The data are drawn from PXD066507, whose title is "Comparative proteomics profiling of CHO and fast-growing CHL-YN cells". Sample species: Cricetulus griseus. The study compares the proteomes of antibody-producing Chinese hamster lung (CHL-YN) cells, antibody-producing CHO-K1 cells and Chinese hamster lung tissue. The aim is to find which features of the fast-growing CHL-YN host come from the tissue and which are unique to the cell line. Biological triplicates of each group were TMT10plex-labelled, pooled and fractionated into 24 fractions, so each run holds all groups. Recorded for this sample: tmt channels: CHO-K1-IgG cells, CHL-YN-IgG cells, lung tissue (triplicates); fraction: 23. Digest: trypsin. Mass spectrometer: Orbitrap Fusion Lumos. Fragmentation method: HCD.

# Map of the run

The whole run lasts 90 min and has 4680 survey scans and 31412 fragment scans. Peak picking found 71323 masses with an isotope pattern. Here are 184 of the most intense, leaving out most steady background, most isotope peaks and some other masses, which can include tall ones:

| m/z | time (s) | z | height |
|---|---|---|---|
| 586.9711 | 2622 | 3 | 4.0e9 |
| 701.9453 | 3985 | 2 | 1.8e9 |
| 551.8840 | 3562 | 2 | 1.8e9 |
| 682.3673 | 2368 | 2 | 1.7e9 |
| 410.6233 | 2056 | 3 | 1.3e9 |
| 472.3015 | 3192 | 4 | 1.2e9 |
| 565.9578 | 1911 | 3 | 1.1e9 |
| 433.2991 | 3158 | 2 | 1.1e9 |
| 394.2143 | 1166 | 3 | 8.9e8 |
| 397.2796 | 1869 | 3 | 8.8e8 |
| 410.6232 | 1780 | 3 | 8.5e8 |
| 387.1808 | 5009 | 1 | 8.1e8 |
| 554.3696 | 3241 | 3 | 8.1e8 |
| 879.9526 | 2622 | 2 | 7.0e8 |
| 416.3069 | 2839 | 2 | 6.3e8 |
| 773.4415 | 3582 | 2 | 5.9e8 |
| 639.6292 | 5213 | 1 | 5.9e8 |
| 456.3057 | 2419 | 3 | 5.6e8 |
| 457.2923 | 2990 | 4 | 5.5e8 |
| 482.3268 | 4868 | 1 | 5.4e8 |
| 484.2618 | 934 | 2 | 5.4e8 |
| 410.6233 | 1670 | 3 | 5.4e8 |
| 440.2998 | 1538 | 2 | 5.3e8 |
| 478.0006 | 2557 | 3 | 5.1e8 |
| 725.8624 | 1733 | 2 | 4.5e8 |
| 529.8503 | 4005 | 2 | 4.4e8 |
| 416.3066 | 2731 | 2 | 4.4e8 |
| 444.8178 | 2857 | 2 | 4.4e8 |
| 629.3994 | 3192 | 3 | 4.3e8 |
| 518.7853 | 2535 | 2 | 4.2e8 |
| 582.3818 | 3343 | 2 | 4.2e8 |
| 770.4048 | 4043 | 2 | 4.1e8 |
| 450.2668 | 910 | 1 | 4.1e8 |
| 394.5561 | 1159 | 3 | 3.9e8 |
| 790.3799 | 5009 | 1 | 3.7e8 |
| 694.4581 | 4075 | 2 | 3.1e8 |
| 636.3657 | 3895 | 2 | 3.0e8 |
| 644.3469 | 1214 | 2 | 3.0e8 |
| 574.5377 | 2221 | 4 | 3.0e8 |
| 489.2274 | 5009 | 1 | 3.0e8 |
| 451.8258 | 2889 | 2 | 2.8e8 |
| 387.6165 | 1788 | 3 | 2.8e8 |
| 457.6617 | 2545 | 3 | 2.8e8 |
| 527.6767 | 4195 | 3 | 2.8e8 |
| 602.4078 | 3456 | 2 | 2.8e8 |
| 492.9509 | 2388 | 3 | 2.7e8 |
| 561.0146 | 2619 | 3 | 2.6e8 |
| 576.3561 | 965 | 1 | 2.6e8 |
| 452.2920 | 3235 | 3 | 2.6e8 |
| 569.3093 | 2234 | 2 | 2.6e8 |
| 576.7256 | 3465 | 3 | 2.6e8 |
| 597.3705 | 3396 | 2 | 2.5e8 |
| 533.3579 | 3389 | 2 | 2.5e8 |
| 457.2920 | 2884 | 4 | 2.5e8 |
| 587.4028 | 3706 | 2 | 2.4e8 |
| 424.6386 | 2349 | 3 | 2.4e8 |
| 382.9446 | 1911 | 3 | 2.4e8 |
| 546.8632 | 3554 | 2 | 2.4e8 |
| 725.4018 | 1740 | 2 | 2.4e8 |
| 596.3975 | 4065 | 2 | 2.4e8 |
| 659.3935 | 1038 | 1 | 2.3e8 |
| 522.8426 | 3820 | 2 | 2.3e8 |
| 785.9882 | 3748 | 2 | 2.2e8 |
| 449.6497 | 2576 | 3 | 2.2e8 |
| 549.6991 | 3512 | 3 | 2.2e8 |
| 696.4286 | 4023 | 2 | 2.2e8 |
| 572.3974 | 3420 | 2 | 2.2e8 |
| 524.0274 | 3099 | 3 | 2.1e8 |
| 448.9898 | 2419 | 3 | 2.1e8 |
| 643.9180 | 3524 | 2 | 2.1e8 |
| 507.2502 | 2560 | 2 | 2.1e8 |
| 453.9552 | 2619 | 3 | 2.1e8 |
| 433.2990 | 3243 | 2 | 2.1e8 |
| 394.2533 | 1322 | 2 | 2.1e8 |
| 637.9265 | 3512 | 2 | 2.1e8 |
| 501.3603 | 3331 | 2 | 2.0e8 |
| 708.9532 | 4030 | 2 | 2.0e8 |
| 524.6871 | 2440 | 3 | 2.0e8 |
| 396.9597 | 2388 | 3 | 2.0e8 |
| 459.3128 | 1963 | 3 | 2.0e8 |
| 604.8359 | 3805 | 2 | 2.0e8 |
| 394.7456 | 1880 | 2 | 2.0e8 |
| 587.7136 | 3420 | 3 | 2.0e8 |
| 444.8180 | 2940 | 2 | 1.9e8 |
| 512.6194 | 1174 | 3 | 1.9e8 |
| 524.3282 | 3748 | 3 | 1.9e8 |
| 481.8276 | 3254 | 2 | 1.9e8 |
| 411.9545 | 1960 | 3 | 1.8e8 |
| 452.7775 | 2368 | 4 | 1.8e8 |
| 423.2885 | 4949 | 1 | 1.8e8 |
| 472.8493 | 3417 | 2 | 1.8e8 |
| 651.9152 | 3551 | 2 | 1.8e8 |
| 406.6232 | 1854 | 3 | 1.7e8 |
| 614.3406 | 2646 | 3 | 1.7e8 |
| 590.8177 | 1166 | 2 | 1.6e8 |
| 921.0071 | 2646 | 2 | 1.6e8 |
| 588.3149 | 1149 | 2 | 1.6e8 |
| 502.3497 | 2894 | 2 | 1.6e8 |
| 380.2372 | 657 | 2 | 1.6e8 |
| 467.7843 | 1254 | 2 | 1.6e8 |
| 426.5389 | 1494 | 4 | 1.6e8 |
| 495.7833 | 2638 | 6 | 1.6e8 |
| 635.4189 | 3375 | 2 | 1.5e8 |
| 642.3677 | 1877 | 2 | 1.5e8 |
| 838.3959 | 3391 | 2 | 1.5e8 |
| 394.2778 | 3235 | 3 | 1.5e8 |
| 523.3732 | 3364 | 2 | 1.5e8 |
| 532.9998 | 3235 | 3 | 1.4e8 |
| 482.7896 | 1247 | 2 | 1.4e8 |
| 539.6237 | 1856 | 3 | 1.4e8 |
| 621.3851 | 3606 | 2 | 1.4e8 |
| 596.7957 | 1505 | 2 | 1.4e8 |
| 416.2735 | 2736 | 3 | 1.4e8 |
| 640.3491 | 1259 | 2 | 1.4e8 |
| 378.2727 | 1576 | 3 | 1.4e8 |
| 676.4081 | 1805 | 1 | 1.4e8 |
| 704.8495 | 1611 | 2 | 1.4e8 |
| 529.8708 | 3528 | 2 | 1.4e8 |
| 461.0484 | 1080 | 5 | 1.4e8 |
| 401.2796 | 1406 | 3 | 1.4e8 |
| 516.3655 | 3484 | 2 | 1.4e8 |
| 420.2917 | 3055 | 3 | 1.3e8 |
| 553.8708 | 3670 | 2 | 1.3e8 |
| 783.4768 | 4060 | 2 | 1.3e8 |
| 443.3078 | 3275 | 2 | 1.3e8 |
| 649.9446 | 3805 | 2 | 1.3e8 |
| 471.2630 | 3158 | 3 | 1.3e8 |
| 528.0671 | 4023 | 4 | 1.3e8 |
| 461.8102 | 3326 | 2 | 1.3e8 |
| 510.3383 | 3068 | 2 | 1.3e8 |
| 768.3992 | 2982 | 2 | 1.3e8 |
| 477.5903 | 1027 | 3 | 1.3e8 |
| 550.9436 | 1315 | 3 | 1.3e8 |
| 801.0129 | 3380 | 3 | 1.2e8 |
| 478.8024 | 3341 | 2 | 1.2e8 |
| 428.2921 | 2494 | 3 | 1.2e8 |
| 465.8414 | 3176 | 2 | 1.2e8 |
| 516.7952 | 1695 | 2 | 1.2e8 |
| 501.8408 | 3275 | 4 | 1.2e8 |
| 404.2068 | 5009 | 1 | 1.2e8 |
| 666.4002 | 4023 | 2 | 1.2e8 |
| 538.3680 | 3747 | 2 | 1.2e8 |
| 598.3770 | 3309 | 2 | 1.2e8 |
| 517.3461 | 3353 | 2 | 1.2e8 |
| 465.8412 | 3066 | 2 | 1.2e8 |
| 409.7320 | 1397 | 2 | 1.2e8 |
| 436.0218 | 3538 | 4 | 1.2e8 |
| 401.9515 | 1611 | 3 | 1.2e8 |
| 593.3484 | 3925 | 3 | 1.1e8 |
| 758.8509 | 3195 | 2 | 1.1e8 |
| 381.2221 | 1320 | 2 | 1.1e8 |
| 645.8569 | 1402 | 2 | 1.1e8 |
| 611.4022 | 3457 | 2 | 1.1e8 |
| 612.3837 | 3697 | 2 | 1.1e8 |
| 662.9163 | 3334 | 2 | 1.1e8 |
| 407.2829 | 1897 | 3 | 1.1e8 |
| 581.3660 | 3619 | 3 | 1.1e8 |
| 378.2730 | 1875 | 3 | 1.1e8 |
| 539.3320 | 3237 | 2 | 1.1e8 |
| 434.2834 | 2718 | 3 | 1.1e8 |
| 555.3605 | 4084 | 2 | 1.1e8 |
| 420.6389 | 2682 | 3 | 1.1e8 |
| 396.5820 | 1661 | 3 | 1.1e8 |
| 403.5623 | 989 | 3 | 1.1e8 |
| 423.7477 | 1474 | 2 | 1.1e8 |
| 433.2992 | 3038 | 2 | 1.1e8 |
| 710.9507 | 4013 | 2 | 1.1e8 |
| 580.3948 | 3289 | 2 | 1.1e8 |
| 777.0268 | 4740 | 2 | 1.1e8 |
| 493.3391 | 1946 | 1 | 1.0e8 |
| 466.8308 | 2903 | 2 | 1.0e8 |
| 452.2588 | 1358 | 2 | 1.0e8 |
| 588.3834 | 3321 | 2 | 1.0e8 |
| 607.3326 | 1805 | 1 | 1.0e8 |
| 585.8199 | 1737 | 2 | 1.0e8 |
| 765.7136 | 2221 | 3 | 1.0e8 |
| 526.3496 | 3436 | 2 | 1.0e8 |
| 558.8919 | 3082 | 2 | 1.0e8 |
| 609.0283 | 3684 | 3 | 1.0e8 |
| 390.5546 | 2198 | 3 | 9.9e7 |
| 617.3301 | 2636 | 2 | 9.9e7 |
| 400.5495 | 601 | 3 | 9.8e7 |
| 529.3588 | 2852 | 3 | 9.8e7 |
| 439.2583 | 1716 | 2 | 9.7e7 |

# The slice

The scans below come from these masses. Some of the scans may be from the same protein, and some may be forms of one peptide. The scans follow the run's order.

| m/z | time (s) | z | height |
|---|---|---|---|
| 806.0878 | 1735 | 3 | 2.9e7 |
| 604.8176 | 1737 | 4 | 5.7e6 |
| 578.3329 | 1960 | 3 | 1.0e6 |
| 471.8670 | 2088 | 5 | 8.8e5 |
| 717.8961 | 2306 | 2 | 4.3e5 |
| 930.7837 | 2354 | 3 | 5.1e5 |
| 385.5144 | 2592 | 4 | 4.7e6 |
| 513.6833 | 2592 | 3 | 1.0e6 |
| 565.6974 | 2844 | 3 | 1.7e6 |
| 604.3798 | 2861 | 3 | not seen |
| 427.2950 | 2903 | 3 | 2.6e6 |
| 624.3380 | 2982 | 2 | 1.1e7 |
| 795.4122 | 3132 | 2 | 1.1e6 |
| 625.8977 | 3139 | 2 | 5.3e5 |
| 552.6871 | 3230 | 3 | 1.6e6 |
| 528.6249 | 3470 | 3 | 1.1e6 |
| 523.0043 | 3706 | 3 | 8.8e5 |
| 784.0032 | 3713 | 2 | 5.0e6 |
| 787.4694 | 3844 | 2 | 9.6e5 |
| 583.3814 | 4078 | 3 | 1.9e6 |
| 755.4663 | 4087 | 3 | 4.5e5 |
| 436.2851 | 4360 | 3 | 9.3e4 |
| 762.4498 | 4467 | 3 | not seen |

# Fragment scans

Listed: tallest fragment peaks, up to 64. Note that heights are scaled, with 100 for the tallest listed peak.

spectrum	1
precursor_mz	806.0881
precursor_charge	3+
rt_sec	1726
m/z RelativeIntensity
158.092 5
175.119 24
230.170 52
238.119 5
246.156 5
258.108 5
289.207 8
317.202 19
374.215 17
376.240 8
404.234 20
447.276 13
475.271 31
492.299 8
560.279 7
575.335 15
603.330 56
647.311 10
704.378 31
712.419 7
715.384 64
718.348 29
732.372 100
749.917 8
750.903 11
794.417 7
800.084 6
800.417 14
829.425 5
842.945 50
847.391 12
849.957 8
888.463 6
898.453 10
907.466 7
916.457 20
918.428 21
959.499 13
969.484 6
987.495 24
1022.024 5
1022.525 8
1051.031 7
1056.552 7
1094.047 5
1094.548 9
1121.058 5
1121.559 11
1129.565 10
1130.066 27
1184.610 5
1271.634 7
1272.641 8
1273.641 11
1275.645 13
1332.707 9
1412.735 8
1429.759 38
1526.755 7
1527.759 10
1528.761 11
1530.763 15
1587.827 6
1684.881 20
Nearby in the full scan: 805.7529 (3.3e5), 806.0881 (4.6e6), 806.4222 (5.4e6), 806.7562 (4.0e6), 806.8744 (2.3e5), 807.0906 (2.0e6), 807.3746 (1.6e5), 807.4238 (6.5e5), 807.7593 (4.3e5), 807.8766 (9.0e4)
Peak assignments: 732.372: b5 | 715.384: y12++ | 603.330: b4 | 230.170: intact tag | 842.945: y15++ | 1429.759: y12 | 475.271: b3 | 704.378: a5 | 718.348: y7 | 987.495: b8 | 175.119: y1 | 918.428: y9 | 1684.881: y15 | 404.234: b2 | 916.457: b7 | 317.202: b1 | 374.215: y3 | 575.335: a4 | 800.417: prec-NH3+++ | 959.499: a8 | 447.276: a3 | 847.391: y8 | 750.903: y13++ | 898.453: b7-H2O | 647.311: y6 | 1332.707: y11 | 1412.735: y12-NH3 | 289.207: a1 | 749.917: b11++ | 1022.525: b17++ isotope | 376.240: a2 | 849.957: b13++ | 907.466: y16++ | 712.419: internal-PGK(+229.16)AE | 794.417: y14++ | 560.279: y5 | 1587.827: y14 | 888.463: a7 | 969.484: b8-H2O | 800.084: prec-H2O+++ | 246.156: y2 | 829.425: b6 | 1022.024: b17++ | 258.108: internal-QE | 158.092: y1-NH3
Peptide: (+229.16)-SSAQEPSAPGK(+229.16)AEASGEQAR - 0.99
Protein: Eukaryotic translation initiation factor 3 subunit B (Eif3b, A0A3L7HQ14)

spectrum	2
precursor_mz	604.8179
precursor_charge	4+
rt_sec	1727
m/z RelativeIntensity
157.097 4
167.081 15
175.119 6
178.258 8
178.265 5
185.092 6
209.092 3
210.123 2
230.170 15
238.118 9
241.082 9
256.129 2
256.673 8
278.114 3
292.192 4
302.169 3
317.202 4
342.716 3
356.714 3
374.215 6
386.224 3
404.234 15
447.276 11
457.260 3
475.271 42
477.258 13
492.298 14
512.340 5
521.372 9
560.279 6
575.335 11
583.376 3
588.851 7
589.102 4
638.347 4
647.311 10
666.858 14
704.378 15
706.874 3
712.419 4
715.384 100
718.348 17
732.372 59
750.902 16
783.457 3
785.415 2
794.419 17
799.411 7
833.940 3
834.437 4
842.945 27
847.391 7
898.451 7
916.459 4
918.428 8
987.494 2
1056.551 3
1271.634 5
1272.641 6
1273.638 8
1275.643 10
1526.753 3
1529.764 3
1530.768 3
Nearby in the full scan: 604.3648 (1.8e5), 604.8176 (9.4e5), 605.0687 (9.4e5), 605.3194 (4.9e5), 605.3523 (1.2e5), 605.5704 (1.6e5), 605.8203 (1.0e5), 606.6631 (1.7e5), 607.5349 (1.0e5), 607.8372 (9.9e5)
The same neutral mass as scan 1, in a different charge state and at about the same time. Shared peaks include scan 1's y6, y7, y8, y9, y12++, y13++, y14++ and y15++.
Peak assignments: 715.384: y12++ | 732.372: b5 | 475.271: b3 | 842.945: y15++ | 718.348: y7 | 794.419: y14++ | 750.902: y13++ | 230.170: intact tag | 704.378: a5 | 167.081: internal-PS-H2O | 404.234: b2 | 666.858: y11++ | 477.258: y12+++ | 447.276: a3 | 647.311: y6 | 238.118: internal-PSA-H2O | 918.428: y9 | 898.451: b7-H2O | 847.391: y8 | 175.119: y1 | 185.092: internal-PS | 374.215: y3 | 560.279: y5 | 512.340: internal-PGK(+229.16) | 317.202: b1 | 916.459: b7 | 157.097: internal-PS-CO | 834.437: y15-NH3++ | 712.419: internal-PGK(+229.16)AE | 638.347: y10++ | 386.224: b2-H2O | 833.940: y15-H2O++ | 706.874: y12-NH3++ | 783.457: internal-PGK(+229.16)AEA | 457.260: b3-H2O | 583.376: internal-APGK(+229.16) | 785.415: y14-H2O++ | 256.129: internal-PSA | 987.494: b8
Peptide: (+229.16)-SSAQEPSAPGK(+229.16)AEASGEQAR - 0.99
Protein: Eukaryotic translation initiation factor 3 subunit B (Eif3b, A0A3L7HQ14)

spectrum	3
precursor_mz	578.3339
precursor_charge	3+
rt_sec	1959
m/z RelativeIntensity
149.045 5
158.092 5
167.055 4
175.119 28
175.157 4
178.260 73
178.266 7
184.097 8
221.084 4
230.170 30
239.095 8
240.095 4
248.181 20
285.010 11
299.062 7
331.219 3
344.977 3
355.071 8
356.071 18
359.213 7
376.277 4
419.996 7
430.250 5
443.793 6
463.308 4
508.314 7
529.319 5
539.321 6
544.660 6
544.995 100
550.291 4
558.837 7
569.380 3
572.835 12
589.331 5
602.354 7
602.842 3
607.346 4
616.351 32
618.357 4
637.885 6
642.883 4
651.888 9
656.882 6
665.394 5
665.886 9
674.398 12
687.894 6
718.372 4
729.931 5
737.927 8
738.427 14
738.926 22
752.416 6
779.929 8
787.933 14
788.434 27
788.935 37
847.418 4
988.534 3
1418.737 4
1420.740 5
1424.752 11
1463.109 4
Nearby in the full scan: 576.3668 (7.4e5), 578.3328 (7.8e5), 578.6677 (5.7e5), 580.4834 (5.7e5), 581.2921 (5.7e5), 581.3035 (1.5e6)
Peak assignments: 616.351: b7++ | 230.170: intact tag | 175.119: y1 | 572.835: b6++ | 665.886: b8++ | 359.213: b1 | 508.314: b5++ | 656.882: b8-H2O++ | 443.793: b4++ | 687.894: y9++ | 158.092: y1-NH3 | 529.319: b3 | 589.331: y4 | 430.250: b2 | 607.346: b7-H2O++ | 718.372: y5 | 847.418: y6 | 331.219: a1 | 602.842: y7++
Peptide: (+229.16)-EAVK(+229.16)EESVK(+100.02)R - 0.90
Protein: Dynamin-like GTPase OPA1, mitochondrial (Opa1, A0A9J7FY79)

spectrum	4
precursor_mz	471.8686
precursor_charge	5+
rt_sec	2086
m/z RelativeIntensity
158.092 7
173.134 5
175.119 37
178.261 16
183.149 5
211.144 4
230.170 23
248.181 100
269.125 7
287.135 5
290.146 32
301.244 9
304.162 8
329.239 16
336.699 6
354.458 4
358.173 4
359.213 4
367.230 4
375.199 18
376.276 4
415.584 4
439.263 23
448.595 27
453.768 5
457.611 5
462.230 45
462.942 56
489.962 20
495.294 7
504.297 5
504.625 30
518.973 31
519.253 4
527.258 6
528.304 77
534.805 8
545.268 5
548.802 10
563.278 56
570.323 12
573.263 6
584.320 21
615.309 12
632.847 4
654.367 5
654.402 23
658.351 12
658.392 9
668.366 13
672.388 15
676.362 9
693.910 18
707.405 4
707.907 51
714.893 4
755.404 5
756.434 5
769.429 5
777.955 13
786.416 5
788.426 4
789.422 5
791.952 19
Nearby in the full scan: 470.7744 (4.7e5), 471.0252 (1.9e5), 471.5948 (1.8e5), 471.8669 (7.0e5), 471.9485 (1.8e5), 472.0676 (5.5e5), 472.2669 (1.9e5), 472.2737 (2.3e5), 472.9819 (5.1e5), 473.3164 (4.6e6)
Peak assignments: none made
Peptide: unidentified

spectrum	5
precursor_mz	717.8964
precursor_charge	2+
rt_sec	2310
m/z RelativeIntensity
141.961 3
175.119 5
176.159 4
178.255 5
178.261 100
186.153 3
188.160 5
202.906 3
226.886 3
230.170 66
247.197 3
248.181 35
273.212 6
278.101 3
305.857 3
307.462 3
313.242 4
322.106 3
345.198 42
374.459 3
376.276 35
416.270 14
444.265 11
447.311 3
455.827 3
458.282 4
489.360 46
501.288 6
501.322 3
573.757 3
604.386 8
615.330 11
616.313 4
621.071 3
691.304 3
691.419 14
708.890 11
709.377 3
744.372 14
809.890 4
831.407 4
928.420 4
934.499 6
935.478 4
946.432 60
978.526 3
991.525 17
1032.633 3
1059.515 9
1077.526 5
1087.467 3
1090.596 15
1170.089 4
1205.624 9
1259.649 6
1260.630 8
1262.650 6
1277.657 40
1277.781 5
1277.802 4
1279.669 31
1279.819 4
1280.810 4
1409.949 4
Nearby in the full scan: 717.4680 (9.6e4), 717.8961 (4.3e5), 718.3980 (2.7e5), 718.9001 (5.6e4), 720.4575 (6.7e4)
Peak assignments: 230.170: intact tag | 946.432: b7 | 489.360: y2 | 345.198: b1 | 376.276: y1 | 991.525: y7 | 1090.596: y8 | 744.372: b5 | 416.270: a2 | 691.419: y4 | 615.330: b4 | 444.265: b2 | 708.890: prec-H2O++ | 1059.515: b8 | 604.386: y3 | 501.288: b3 | 934.499: y6 | 831.407: b6 | 928.420: b7-H2O | 709.377: prec-NH3++
Peptide: (+229.16)-DVGNESDIK(+229.16) - 0.99
Protein: 2-5A-dependent ribonuclease isoform X1 (Rnasel, A0A9J7G143)

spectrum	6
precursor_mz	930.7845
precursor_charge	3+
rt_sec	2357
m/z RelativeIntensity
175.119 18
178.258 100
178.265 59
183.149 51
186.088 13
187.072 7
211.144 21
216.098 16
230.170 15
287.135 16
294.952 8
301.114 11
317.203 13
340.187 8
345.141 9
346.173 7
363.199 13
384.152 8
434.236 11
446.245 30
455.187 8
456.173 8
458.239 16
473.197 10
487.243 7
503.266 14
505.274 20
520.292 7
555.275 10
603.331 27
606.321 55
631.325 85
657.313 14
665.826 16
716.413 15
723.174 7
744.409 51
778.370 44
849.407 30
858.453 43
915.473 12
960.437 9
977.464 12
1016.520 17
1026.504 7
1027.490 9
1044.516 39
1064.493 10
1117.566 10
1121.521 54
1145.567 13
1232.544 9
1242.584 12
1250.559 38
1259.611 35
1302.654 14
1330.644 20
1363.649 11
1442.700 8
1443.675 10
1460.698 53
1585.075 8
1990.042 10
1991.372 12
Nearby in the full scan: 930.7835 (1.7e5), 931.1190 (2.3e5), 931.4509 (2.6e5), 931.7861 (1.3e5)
Peak assignments: 631.325: b4 | 606.321: y6 | 1121.521: y12 | 1460.698: y15 | 744.409: b5 | 183.149: internal-PI-CO | 778.370: y8 | 858.453: b6 | 1044.516: b8 | 1250.559: y13 | 1259.611: b10 | 849.407: y9 | 446.245: b2 | 603.331: a4 | 211.144: internal-PI | 505.274: y5 | 1330.644: b11 | 175.119: y1 | 1016.520: a8 | 216.098: internal-TN | 287.135: internal-TNA | 230.170: intact tag | 716.413: a5 | 503.266: b3 | 1302.654: a11 | 317.203: b1 | 186.088: internal-GQ | 1145.567: b9 | 363.199: y3 | 915.473: b7 | 977.464: y10 | 1242.584: b10-NH3 | 301.114: internal-NGE | 434.236: y4 | 1363.649: y14 | 1064.493: y11 | 1443.675: y15-NH3 | 1117.566: a9 | 1232.544: y13-H2O | 1027.490: b8-NH3 | 960.437: y10-NH3 | 345.141: internal-ETN | 340.187: internal-PIE | 1442.700: y15-H2O | 1026.504: b8-H2O | 187.072: internal-EG | 346.173: y3-NH3
Peptide: (+229.16)-SEGQLNGETNAPIEGSQAGDTAASTR - 0.99
Protein: Protein SON isoform X2 (Son, A0A9J7JPR0)

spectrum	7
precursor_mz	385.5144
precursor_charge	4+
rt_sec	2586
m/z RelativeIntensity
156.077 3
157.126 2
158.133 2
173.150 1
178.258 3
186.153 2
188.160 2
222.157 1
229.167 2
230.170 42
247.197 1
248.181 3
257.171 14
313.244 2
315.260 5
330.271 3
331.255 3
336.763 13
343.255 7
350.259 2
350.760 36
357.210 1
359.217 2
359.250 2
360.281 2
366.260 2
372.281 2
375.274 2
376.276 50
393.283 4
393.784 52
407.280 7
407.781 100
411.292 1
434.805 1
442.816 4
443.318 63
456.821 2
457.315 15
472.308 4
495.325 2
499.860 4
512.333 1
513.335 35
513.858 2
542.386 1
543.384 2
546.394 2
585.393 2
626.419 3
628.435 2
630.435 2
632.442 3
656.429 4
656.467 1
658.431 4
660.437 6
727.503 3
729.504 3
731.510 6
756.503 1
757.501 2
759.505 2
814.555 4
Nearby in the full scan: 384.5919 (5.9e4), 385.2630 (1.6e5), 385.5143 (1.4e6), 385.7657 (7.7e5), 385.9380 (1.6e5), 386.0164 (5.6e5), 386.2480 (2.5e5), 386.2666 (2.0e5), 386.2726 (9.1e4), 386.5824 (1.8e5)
Peak assignments: 407.781: b3++ | 376.276: y1 | 230.170: intact tag | 350.760: b2++ | 513.335: y2 | 457.315: b4++ | 257.171: y2++ | 343.255: b1 | 315.260: a1 | 472.308: internal-K(+229.16)N | 814.555: b3 | 626.419: y3 | 495.325: y2-H2O | 513.858: b5++ | 359.250: y1-NH3
Peptide: (+229.16)-LK(+229.16)NVIHK(+229.16) - 0.99
Protein: Eukaryotic translation initiation factor 3 subunit B (Eif3b, A0A3L7HQ14)

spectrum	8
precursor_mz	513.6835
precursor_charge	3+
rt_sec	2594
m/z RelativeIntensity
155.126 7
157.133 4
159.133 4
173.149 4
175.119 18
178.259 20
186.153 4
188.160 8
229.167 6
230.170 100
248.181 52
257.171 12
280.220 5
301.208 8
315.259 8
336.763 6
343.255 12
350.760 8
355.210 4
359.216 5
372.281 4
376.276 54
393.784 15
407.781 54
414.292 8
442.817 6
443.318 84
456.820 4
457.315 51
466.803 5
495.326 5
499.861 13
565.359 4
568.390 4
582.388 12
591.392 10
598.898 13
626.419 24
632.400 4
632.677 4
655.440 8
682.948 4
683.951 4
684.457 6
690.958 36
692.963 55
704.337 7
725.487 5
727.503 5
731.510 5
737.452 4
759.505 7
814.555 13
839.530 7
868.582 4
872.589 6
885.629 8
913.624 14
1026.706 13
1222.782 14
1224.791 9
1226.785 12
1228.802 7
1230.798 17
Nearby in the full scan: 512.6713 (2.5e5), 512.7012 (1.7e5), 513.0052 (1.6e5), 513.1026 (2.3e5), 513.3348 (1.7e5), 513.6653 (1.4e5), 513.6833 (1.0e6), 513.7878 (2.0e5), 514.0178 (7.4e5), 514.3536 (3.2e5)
Same neutral mass as scan 7, at another charge and at about the same time. The peaks in common include scan 7's b1, b2++, b3, b3++, b4++, y1, y2++ and y3.
Peak assignments: 230.170: intact tag | 407.781: b3++ | 376.276: y1 | 457.315: b4++ | 626.419: y3 | 913.624: b4 | 598.898: y6++ | 814.555: b3 | 1026.706: b5 | 582.388: b6++ | 343.255: b1 | 257.171: y2++ | 350.760: b2++ | 315.259: a1 | 885.629: a4 | 839.530: y5 | 684.457: internal-K(+229.16)NVI | 495.326: y2-H2O | 725.487: y4
Peptide: (+229.16)-LK(+229.16)NVIHK(+229.16) - 0.99
Protein: Eukaryotic translation initiation factor 3 subunit B (Eif3b, A0A3L7HQ14)

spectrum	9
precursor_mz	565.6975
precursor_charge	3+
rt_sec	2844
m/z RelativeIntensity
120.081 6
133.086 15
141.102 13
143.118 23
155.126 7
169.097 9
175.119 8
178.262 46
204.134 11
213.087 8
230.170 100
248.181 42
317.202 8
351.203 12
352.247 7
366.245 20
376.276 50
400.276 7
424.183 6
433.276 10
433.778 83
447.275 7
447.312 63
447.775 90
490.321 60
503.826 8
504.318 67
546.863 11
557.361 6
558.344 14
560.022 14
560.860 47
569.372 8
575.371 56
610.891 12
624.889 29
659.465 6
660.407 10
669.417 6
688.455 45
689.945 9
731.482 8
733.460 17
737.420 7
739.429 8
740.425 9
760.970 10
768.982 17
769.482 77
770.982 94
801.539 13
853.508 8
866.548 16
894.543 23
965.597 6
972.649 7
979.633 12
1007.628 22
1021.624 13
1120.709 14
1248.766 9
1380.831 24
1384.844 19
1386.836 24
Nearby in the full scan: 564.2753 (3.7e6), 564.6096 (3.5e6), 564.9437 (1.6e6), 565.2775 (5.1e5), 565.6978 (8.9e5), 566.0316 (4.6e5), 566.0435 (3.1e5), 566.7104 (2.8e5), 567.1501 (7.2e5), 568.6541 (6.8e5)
Peak assignments: 230.170: intact tag | 447.775: b4++ | 504.318: b5++ | 447.312: y2 | 575.371: y3 | 376.276: y1 | 560.860: b6++ | 688.455: y4 | 624.889: b7++ | 894.543: b4 | 1007.628: b5 | 366.245: b3++ | 866.548: a4 | 560.022: prec-NH3+++ | 558.344: y3-NH3 | 1120.709: b6 | 1021.624: y7 | 801.539: y5 | 979.633: a5 | 660.407: b8++ | 689.945: y8++ | 1248.766: b7 | 317.202: b1 | 731.482: b3 | 557.361: y3-H2O
Peptide: (+229.16)-SK(+229.16)GYILQAK(+229.16) - 0.99
Protein: Glutamate--cysteine ligase regulatory subunit (Gclm, A0A8C2LMV7)

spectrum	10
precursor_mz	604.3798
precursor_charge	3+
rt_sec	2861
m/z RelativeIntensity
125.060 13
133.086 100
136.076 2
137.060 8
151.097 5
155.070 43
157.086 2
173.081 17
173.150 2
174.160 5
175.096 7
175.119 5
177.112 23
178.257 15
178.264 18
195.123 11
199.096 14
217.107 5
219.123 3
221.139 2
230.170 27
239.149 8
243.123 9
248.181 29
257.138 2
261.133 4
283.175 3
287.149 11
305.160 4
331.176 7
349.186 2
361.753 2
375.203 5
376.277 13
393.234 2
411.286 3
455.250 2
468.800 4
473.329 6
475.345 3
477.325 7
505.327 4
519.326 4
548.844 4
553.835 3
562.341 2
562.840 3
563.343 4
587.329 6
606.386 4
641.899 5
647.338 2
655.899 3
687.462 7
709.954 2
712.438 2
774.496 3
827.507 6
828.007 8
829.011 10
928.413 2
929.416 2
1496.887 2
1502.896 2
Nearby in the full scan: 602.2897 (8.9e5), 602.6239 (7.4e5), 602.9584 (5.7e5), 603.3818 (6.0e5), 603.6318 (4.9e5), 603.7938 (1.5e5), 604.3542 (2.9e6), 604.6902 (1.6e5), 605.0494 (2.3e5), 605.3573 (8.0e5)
Peak assignments: 230.170: intact tag | 376.277: y1 | 477.325: y2 | 687.462: y4 | 519.326: b5++ | 468.800: b4++ | 563.343: b6++ isotope | 562.840: b6++ | 774.496: y5 | 553.835: b6-H2O++ | 709.954: y9++ | 136.076: imm(Y) | 393.234: b1
Peptide: (+229.16)-YK(+229.16)VSTSPLTK(+229.16) - 0.90
Protein: Thioredoxin-related transmembrane protein 2 (Tmx2, G3HRH4)

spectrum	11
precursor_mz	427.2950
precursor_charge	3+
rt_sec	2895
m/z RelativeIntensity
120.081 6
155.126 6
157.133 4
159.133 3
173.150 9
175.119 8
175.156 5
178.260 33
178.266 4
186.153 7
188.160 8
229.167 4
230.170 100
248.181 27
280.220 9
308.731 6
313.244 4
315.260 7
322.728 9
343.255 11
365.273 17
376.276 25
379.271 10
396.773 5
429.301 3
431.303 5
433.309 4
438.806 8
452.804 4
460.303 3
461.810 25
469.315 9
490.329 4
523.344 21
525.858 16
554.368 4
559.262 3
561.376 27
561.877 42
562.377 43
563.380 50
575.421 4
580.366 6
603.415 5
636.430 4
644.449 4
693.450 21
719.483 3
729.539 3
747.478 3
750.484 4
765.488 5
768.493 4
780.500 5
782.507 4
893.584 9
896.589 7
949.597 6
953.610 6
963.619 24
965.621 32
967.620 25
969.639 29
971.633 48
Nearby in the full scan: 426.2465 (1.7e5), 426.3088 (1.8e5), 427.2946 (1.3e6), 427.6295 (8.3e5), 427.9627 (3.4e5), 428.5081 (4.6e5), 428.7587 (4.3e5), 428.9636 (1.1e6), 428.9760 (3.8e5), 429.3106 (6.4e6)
Peak assignments: none made
Peptide: unidentified

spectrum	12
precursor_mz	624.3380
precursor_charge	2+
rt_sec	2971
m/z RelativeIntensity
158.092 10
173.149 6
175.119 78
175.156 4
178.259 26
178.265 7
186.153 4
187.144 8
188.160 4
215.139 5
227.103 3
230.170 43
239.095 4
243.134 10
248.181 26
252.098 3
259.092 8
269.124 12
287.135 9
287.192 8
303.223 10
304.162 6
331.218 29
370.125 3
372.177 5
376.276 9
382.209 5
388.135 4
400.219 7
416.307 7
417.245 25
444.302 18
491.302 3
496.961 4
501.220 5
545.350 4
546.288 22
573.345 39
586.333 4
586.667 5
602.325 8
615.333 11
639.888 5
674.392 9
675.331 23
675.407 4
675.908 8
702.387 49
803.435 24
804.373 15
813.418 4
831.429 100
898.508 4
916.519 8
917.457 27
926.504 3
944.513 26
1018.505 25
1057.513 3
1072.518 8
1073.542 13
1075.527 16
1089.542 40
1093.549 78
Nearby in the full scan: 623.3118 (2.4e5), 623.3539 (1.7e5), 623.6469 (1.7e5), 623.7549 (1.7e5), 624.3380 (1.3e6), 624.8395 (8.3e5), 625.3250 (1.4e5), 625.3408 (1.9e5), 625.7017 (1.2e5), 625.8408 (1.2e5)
Peak assignments: 831.429: b5 | 175.119: y1 | 702.387: b4 | 230.170: intact tag | 573.345: b3 | 331.218: b1 | 917.457: y7 | 944.513: b6 | 417.245: y3 | 803.435: a5 | 675.331: y5 | 546.288: y4 | 444.302: b2 | 804.373: y6 | 615.333: prec-H2O++ | 158.092: y1-NH3 | 243.134: internal-IE | 303.223: a1 | 674.392: a4 | 287.135: y2-NH3 | 259.092: internal-EE | 916.519: a6 | 416.307: a2 | 400.219: y3-NH3 | 304.162: y2 | 215.139: internal-IE-CO | 501.220: internal-IEEE | 372.177: internal-IEE | 388.135: internal-EEE | 545.350: a3 | 813.418: b5-H2O | 370.125: internal-EEE-H2O | 926.504: b6-H2O
Peptide: (+229.16)-TIEEELER - 0.99
Protein: Thioredoxin-related transmembrane protein 2 (Tmx2, G3HRH4)

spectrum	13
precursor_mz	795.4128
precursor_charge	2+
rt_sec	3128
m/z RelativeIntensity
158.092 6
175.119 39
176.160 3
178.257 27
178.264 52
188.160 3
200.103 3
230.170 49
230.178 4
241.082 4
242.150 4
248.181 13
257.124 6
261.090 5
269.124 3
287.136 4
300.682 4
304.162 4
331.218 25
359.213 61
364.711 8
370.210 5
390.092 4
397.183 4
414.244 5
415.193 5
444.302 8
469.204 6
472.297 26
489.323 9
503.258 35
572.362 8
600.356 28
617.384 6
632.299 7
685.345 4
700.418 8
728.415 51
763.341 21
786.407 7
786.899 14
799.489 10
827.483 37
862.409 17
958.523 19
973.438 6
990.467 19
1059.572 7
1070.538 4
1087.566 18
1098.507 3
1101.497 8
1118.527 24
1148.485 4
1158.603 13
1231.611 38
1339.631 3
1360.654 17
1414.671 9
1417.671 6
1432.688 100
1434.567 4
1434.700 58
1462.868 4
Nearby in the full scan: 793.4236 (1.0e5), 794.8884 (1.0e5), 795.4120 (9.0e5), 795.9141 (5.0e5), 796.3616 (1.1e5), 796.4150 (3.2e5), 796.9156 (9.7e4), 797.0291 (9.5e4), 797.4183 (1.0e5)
Peak assignments: 359.213: b1 | 728.415: b4 | 230.170: intact tag | 175.119: y1 | 1231.611: y10 | 827.483: b5 | 503.258: y4 | 600.356: b3 | 472.297: b2 | 331.218: a1 | 1118.527: y9 | 763.341: y6 | 958.523: b6 | 990.467: y8 | 1087.566: b7 | 862.409: y7 | 786.899: prec-NH3++ | 1158.603: b8 | 799.489: a5 | 700.418: a4 | 1101.497: y9-NH3 | 444.302: a2 | 572.362: a3 | 786.407: prec-H2O++ | 632.299: y5 | 1059.572: a7 | 158.092: y1-NH3 | 257.124: internal-QQ | 973.438: y8-NH3 | 370.210: internal-LQQ | 415.193: y3-NH3 | 261.090: internal-ME | 287.136: y2-NH3 | 242.150: internal-LQ | 304.162: y2 | 1070.538: b7-NH3 | 200.103: internal-AQ
Peptide: (+229.16)-ELQQVMEAQER - 0.99
Protein: Guanylate-binding protein 4 (LOC100767140, A0A061IG61)

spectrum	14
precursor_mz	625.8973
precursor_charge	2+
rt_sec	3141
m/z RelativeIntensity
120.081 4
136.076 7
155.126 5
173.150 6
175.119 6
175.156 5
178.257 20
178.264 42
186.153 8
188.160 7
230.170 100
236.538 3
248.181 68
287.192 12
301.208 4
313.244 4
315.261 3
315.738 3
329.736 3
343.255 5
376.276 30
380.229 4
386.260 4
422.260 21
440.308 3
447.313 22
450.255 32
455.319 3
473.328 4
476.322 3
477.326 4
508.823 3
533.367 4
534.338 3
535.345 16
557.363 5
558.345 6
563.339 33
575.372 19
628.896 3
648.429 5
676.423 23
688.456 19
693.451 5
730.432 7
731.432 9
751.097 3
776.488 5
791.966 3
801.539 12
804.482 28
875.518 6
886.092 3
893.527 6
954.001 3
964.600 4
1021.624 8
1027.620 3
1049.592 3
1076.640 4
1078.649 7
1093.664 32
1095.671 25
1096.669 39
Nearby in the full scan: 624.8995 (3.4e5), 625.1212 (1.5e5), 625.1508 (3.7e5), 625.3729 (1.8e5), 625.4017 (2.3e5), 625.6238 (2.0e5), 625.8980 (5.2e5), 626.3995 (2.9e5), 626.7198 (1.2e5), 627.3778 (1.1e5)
Compared with scan 9, this peptide measures about 444.29 Da lighter. The peaks in common include that scan's y1, y2, y3, y4 and y5. Shifted by that mass: scan 9's b3 to 287.192 (b1 here), b4 to 450.255 (b2 here), b5 to 563.339 (b3 here), b6 to 676.423 (b4 here), b7 to 804.482 (b5 here).
Peak assignments: 230.170: intact tag | 563.339: b3 | 450.255: b2 | 376.276: y1 | 804.482: b5 | 676.423: b4 | 447.313: y2 | 422.260: a2 | 688.456: y4 | 575.372: y3 | 535.345: a3 | 801.539: y5 | 287.192: b1 | 136.076: imm(Y) | 875.518: b6 | 558.345: y3-NH3 | 557.363: y3-H2O | 648.429: a4 | 776.488: a5 | 964.600: y6
Peptide: (+229.16)-GYILQAK(+229.16) - 0.99
Protein: Glutamate--cysteine ligase regulatory subunit (Gclm, A0A8C2LMV7)

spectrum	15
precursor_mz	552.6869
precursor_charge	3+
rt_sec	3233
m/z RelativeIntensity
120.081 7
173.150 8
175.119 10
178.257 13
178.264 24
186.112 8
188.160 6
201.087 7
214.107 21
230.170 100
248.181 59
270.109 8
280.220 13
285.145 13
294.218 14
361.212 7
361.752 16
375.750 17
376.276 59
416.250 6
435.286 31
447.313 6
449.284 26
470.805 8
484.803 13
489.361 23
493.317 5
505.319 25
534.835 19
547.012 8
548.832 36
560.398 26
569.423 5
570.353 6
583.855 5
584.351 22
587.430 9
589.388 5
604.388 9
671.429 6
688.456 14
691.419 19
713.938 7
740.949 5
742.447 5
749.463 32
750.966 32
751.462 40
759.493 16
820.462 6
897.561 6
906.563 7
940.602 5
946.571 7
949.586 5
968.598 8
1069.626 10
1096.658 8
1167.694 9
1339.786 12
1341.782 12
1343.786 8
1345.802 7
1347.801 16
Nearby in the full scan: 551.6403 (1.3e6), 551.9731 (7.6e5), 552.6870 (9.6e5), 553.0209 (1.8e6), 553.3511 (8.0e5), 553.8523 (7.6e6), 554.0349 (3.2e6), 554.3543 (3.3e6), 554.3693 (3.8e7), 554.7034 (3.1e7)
Peak assignments: 230.170: intact tag | 376.276: y1 | 548.832: b5++ | 560.398: y3 | 449.284: b3++ | 489.361: y2 | 584.351: b6++ | 375.750: b2++ | 759.493: y5 | 294.218: b1++ | 688.456: y4 | 484.803: b4++ | 1069.626: y7 | 587.430: b1 | 1167.694: b6 | 547.012: prec-NH3+++ | 968.598: b4 | 1096.658: b5 | 120.081: imm(F) | 906.563: y6 | 671.429: y4-NH3 | 897.561: b3 | 940.602: a4
Peptide: (+229.16)-K(+229.16)YFAQALK(+229.16) - 0.99
Protein: ER membrane protein complex subunit 2 (H671_21713, A0A061HTB9)

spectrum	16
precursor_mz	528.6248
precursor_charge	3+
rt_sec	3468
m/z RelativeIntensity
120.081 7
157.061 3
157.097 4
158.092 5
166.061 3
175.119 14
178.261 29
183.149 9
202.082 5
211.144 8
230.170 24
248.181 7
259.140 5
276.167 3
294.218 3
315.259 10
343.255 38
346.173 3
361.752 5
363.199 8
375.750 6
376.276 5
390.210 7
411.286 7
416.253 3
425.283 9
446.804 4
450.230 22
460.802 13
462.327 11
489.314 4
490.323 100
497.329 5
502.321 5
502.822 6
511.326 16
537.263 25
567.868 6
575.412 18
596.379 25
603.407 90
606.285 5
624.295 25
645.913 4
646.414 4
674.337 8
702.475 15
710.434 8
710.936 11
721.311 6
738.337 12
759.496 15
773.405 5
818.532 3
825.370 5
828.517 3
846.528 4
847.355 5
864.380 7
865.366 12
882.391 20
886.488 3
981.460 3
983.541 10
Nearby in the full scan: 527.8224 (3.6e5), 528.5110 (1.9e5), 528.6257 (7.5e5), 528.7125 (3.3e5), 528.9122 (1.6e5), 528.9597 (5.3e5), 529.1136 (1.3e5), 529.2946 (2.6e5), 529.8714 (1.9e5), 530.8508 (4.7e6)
Peak assignments: 490.323: b2 | 603.407: b3 | 343.255: b1 | 537.263: y5 | 624.295: y6 | 230.170: intact tag | 450.230: y4 | 882.391: y9 | 575.412: a3 | 702.475: b4 | 759.496: b5 | 175.119: y1 | 865.366: y9-NH3 | 738.337: y7 | 462.327: a2 | 315.259: a1 | 363.199: y3 | 120.081: imm(F) | 864.380: y9-H2O | 721.311: y7-NH3 | 202.082: internal-SN | 825.370: y8 | 606.285: y6-H2O | 158.092: y1-NH3 | 259.140: y2-NH3 | 846.528: b6 | 157.097: internal-VG | 981.460: y10 | 828.517: b6-H2O | 276.167: y2 | 818.532: a6 | 346.173: y3-NH3
Peptide: (+229.16)-LFIVGSNSSSSTR - 0.99
Protein: Glutamate--cysteine ligase regulatory subunit (Gclm, A0A8C2LMV7)
Apparently also in the isolation window: (+229.16)-K(+229.16)YVATLGVEVHPLVFHTNR, 5+, precursor 528.51. Ions: 390.210: y3 | 674.337: y5 | 773.405: y6 | 886.488: y7 | 983.541: y8

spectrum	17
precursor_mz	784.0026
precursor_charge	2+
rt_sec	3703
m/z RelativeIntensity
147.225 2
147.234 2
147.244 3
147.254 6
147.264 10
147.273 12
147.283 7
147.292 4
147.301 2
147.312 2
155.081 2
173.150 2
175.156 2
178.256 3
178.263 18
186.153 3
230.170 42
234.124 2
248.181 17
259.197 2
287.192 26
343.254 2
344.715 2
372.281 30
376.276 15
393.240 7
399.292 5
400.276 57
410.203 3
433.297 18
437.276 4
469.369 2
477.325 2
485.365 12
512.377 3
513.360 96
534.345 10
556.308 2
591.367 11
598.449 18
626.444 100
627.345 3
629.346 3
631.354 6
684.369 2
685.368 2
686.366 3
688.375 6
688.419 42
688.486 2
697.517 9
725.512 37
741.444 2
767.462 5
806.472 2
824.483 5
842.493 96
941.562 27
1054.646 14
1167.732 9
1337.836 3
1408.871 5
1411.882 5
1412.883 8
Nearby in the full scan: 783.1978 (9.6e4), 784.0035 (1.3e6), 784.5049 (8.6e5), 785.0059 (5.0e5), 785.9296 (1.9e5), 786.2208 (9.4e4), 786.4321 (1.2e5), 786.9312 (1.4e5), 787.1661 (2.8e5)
Peak assignments: 626.444: b4 | 513.360: b3 | 842.493: y7 | 400.276: b2 | 230.170: intact tag | 688.419: y5 | 725.512: b5 | 372.281: a2 | 941.562: y8 | 287.192: b1 | 598.449: a4 | 433.297: y2 | 376.276: y1 | 1054.646: y9 | 485.365: a3 | 591.367: y4 | 534.345: y3 | 697.517: a5 | 1167.732: y10 | 393.240: y6++ | 824.483: y7-H2O | 767.462: y6-H2O | 410.203: internal-PPGTG | 259.197: a1 | 155.081: internal-GP
Peptide: (+229.16)-GILLVGPPGTGK(+229.16) - 0.99
Protein: ATP-dependent zinc metalloprotease YME1L1 (Yme1l1, A0A9J7FM77)

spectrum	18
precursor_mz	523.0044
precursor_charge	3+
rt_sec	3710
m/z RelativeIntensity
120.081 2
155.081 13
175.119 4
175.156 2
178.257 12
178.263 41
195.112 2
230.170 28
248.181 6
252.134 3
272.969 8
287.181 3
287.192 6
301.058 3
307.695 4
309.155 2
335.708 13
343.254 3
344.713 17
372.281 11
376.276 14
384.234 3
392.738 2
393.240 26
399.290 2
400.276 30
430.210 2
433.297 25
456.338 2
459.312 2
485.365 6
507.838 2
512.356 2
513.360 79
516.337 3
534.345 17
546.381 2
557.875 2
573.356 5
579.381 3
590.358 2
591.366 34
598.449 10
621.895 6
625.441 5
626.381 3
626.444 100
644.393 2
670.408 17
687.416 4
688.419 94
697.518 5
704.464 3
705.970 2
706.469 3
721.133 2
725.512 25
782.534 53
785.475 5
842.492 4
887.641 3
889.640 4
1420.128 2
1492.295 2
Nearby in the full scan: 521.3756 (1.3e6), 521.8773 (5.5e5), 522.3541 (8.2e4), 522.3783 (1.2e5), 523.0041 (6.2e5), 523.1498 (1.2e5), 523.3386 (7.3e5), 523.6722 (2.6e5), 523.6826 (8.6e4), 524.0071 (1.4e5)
The same neutral mass as scan 17, in a different charge state and at about the same time. The peaks in common include scan 17's b5, y1, y2, y3, y4, y5, y6++ and y7.
Peak assignments: 626.444: b4 | 688.419: y5 | 513.360: b3 | 782.534: b6 | 591.366: y4 | 400.276: b2 | 230.170: intact tag | 393.240: y6++ | 725.512: b5 | 433.297: y2 | 344.713: y5++ | 670.408: y5-H2O | 534.345: y3 | 376.276: y1 | 335.708: y5-H2O++ | 155.081: internal-GP | 372.281: a2 | 598.449: a4 | 287.192: b1 | 485.365: a3 | 697.518: a5 | 785.475: y6 | 573.356: y4-H2O | 842.492: y7 | 287.181: y4-H2O++ | 384.234: y6-H2O++ | 516.337: y3-H2O | 252.134: internal-GPP | 195.112: internal-PP | 309.155: internal-GPPG
Peptide: (+229.16)-GILLVGPPGTGK(+229.16) - 0.99
Protein: ATP-dependent zinc metalloprotease YME1L1 (Yme1l1, A0A9J7FM77)

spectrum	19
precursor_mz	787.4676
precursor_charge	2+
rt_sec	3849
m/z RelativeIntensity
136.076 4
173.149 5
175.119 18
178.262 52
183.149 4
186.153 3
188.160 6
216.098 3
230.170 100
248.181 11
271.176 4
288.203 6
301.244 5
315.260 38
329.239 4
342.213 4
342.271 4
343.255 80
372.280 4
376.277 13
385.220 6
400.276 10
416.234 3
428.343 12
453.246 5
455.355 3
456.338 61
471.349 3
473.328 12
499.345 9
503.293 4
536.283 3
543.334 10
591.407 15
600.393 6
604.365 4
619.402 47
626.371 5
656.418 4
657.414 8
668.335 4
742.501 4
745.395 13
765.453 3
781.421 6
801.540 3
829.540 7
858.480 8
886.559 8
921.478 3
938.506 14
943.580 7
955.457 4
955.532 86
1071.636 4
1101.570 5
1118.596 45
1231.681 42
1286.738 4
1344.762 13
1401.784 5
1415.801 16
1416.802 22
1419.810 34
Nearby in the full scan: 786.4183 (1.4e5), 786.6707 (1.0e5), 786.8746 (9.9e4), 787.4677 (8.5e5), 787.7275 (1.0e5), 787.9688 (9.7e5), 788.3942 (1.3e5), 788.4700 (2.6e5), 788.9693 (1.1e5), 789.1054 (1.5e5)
Peak assignments: 230.170: intact tag | 955.532: y9 | 343.255: b1 | 456.338: b2 | 619.402: b3 | 1118.596: y10 | 1231.681: y11 | 315.260: a1 | 175.119: y1 | 591.407: a3 | 938.506: y9-NH3 | 745.395: y7 | 428.343: a2 | 858.480: y8 | 886.559: b6 | 829.540: b5 | 943.580: b7 | 385.220: y3-NH3 | 288.203: y2 | 453.246: internal-PLGGQ | 1101.570: y10-NH3 | 1286.738: b10 | 136.076: imm(Y) | 1071.636: b8 | 503.293: y4 | 271.176: y2-NH3 | 216.098: internal-TN | 801.540: a5
Peptide: (+229.16)-LLYPLGGQTNLR - 0.99
Protein: Nucleoporin NUP188 (LOC100753702, A0A8C2MUP0)

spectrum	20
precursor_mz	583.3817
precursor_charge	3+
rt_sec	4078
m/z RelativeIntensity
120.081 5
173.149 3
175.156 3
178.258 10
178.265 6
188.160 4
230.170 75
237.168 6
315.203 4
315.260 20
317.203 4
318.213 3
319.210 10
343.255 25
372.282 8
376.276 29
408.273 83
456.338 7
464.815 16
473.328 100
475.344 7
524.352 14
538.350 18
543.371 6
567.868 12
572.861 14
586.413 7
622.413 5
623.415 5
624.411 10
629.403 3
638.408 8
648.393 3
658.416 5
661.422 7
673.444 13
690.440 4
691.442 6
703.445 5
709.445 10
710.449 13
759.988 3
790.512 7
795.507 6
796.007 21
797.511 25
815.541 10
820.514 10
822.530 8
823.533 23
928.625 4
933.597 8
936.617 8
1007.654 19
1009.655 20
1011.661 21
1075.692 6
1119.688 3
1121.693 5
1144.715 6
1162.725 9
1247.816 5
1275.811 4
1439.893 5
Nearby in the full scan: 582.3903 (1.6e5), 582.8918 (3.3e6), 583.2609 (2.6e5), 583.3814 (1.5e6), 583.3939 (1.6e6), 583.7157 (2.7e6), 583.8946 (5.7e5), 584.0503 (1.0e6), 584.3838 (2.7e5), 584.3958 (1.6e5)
Peak assignments: 473.328: y2 | 408.273: b3++ | 230.170: intact tag | 376.276: y1 | 343.255: b1 | 315.260: a1 | 538.350: b5++ | 464.815: b4++ | 572.861: b6-H2O++ | 673.444: y4 | 815.541: b3 | 820.514: y5 | 1162.725: b6 | 933.597: y6 | 638.408: b7++ | 586.413: y3 | 1075.692: b5 | 237.168: y2++ | 1144.715: b6-H2O | 703.445: y8++ | 120.081: imm(F) | 1247.816: a7 | 1275.811: b7 | 928.625: b4 | 629.403: b7-H2O++
Peptide: (+229.16)-IK(+229.16)DLFSLPK(+229.16) - 0.99
Protein: Interferon-activable protein 203 isoform X1 (LOC100750669, A0A9J7JT44)

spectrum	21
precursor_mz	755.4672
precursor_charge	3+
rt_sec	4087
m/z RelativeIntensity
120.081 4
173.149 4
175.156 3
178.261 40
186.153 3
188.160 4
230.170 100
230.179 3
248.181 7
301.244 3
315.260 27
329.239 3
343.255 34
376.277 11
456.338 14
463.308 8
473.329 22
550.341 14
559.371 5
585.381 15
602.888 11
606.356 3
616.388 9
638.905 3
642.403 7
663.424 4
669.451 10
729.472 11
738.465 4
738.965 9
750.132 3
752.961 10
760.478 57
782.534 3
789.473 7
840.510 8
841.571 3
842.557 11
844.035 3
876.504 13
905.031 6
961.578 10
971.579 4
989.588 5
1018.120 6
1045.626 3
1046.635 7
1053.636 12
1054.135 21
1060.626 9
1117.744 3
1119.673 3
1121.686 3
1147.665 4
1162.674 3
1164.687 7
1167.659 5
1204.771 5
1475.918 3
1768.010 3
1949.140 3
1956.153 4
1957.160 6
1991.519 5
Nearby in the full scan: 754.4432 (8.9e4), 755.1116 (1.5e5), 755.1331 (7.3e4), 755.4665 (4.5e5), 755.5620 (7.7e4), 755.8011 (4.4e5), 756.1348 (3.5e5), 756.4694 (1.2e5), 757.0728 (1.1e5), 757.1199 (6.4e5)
Peak assignments: 230.170: intact tag | 760.478: y5 | 343.255: b1 | 315.260: a1 | 585.381: b3 | 456.338: b2 | 550.341: y3 | 876.504: b6 | 602.888: y7++ | 376.277: y1 | 961.578: y14++ | 752.961: b10++ | 1060.626: b8 | 463.308: y2 | 840.510: y12++ | 789.473: b5 | 642.403: b4 | 905.031: y13++ | 989.588: b7 | 1204.771: y7 | 559.371: y6++ | 1147.665: b9 | 120.081: imm(F) | 663.424: y4 | 971.579: b7-H2O | 738.465: y10++ | 1475.918: y10 | 1117.744: y6
Peptide: (+229.16)-ILEGFSLASK(+229.16)PLSSK(+229.16) - 0.99
Protein: G patch domain-containing protein 1 isoform X2 (Gpatch1, A0A9J7GJG8)
Apparently also in the isolation window: (+229.16)-VSSLLLPVPK(+229.16), 2+, precursor 756.00. Ions: 473.329: y2 | 616.388: b4 | 669.451: y4 | 729.472: b5 | 782.534: y5 | 842.557: b6

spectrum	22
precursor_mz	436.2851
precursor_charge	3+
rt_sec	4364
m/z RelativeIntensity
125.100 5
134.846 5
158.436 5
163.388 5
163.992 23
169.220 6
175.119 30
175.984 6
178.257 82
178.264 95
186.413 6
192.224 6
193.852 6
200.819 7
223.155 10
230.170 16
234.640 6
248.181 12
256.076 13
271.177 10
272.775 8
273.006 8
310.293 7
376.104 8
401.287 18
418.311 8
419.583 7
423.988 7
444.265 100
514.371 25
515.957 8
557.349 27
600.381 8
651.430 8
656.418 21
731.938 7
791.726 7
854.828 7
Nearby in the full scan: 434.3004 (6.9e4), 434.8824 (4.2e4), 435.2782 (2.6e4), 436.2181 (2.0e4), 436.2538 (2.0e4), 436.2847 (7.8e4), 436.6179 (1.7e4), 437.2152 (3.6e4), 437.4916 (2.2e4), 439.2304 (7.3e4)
Peak assignments: 444.265: b2 | 175.119: y1 | 557.349: b3 | 514.371: y4 | 656.418: b4 | 401.287: y3 | 230.170: intact tag | 271.177: y2-NH3 | 651.430: y5
Peptide: (+229.16)-VDIVHLLLR - 0.95
Protein: 2-5A-dependent ribonuclease isoform X1 (Rnasel, A0A9J7G143)

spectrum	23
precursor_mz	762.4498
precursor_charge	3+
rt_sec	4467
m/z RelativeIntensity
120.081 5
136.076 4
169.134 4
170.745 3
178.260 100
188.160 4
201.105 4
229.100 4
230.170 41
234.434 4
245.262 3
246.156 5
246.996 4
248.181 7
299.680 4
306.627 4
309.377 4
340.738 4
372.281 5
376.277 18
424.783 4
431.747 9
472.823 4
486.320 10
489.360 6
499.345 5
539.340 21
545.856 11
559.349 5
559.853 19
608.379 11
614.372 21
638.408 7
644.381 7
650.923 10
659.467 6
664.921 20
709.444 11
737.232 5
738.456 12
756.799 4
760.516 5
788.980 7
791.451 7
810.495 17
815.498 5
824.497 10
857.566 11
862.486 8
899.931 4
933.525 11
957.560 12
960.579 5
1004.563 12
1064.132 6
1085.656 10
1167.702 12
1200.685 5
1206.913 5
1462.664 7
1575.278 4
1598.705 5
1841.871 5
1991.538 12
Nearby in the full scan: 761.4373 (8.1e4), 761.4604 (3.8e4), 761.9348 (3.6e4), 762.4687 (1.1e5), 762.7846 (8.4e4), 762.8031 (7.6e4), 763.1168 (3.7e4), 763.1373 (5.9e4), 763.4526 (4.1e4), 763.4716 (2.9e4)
Peak assignments: 230.170: intact tag | 539.340: b3-H2O | 376.277: y1 | 1004.563: b8 | 1167.702: y9-NH3 | 933.525: b7 | 857.566: y6 | 1085.656: y8 | 862.486: b6 | 644.381: b4 | 791.451: b5 | 489.360: y2 | 659.467: y4 | 120.081: imm(F) | 1200.685: b10 | 760.516: y5
Peptide: (+229.16)-VLDSFAAAPVPMPTAVLK(+229.16) - 0.99
Protein: Protein SON isoform X2 (Son, A0A9J7JPR0)
Apparently also in the isolation window: (+229.16)-GLVDK(+229.16)FPLFTAVYK(+229.16), 3+, precursor 762.47. Ions: 499.345: b3 | 614.372: b4 | 638.408: y3 | 709.444: y4 | 810.495: y5 | 957.560: y6

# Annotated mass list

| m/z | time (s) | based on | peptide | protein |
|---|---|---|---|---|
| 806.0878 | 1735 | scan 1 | (+229.16)-SSAQEPSAPGK(+229.16)AEASGEQAR | Eif3b |
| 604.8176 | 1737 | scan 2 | (+229.16)-SSAQEPSAPGK(+229.16)AEASGEQAR | Eif3b |
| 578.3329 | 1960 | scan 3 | (+229.16)-EAVK(+229.16)EESVK(+100.02)R | Opa1 |
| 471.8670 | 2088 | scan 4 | not assigned | - |
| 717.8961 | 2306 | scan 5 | (+229.16)-DVGNESDIK(+229.16) | Rnasel |
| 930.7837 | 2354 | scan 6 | (+229.16)-SEGQLNGETNAPIEGSQAGDTAASTR | Son |
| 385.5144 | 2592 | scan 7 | (+229.16)-LK(+229.16)NVIHK(+229.16) | Eif3b |
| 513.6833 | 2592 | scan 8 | (+229.16)-LK(+229.16)NVIHK(+229.16) | Eif3b |
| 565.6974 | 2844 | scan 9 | (+229.16)-SK(+229.16)GYILQAK(+229.16) | Gclm |
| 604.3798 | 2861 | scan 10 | (+229.16)-YK(+229.16)VSTSPLTK(+229.16) | Tmx2 |
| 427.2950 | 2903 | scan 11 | not assigned | - |
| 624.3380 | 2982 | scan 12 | (+229.16)-TIEEELER | Tmx2 |
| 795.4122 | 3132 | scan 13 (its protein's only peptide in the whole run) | (+229.16)-ELQQVMEAQER | Guanylate-binding protein 4 (A0A061IG61) (rests on one peptide) |
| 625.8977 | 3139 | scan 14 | (+229.16)-GYILQAK(+229.16) | Gclm |
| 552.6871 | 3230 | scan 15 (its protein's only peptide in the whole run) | (+229.16)-K(+229.16)YFAQALK(+229.16) | ER membrane protein complex subunit 2 (A0A061HTB9) (rests on one peptide) |
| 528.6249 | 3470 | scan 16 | (+229.16)-LFIVGSNSSSSTR | Gclm |
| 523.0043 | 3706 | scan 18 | (+229.16)-GILLVGPPGTGK(+229.16) | Yme1l1 |
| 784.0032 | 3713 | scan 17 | (+229.16)-GILLVGPPGTGK(+229.16) | Yme1l1 |
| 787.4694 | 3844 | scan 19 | (+229.16)-LLYPLGGQTNLR | Nucleoporin NUP188 (A0A8C2MUP0) |
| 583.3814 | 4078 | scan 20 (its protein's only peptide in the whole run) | (+229.16)-IK(+229.16)DLFSLPK(+229.16) | Interferon-activable protein 203 isoform X1 (A0A9J7JT44) (rests on one peptide) |
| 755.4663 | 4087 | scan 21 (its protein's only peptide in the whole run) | (+229.16)-ILEGFSLASK(+229.16)PLSSK(+229.16) | Gpatch1 (rests on one peptide) |
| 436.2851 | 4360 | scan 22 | (+229.16)-VDIVHLLLR | Rnasel |
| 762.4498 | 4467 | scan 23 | (+229.16)-VLDSFAAAPVPMPTAVLK(+229.16) | Son |

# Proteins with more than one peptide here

- Scans 1, 2, 7 and 8: 2 peptides of Eukaryotic translation initiation factor 3 subunit B (Eif3b, A0A3L7HQ14). These scans cover residues 86-105 and 190-196 of its 801 residues.
- Scans 5 and 22: 2 peptides of 2-5A-dependent ribonuclease isoform X1 (Rnasel, A0A9J7G143). These scans cover residues 72-80 and 598-606 of its 735 residues.
- Scans 6 and 23: 2 peptides of Protein SON isoform X2 (Son, A0A9J7JPR0). These scans cover residues 29-54 and 240-257 of its 2480 residues.
- Scans 9, 14 and 16: 3 peptides of Glutamate--cysteine ligase regulatory subunit (Gclm, A0A8C2LMV7). These scans cover residues 95-107 and 262-270 of its 274 residues.
- Scans 10 and 12: 2 peptides of Thioredoxin-related transmembrane protein 2 (Tmx2, G3HRH4). These scans cover residues 145-152 and 206-215 of its 296 residues.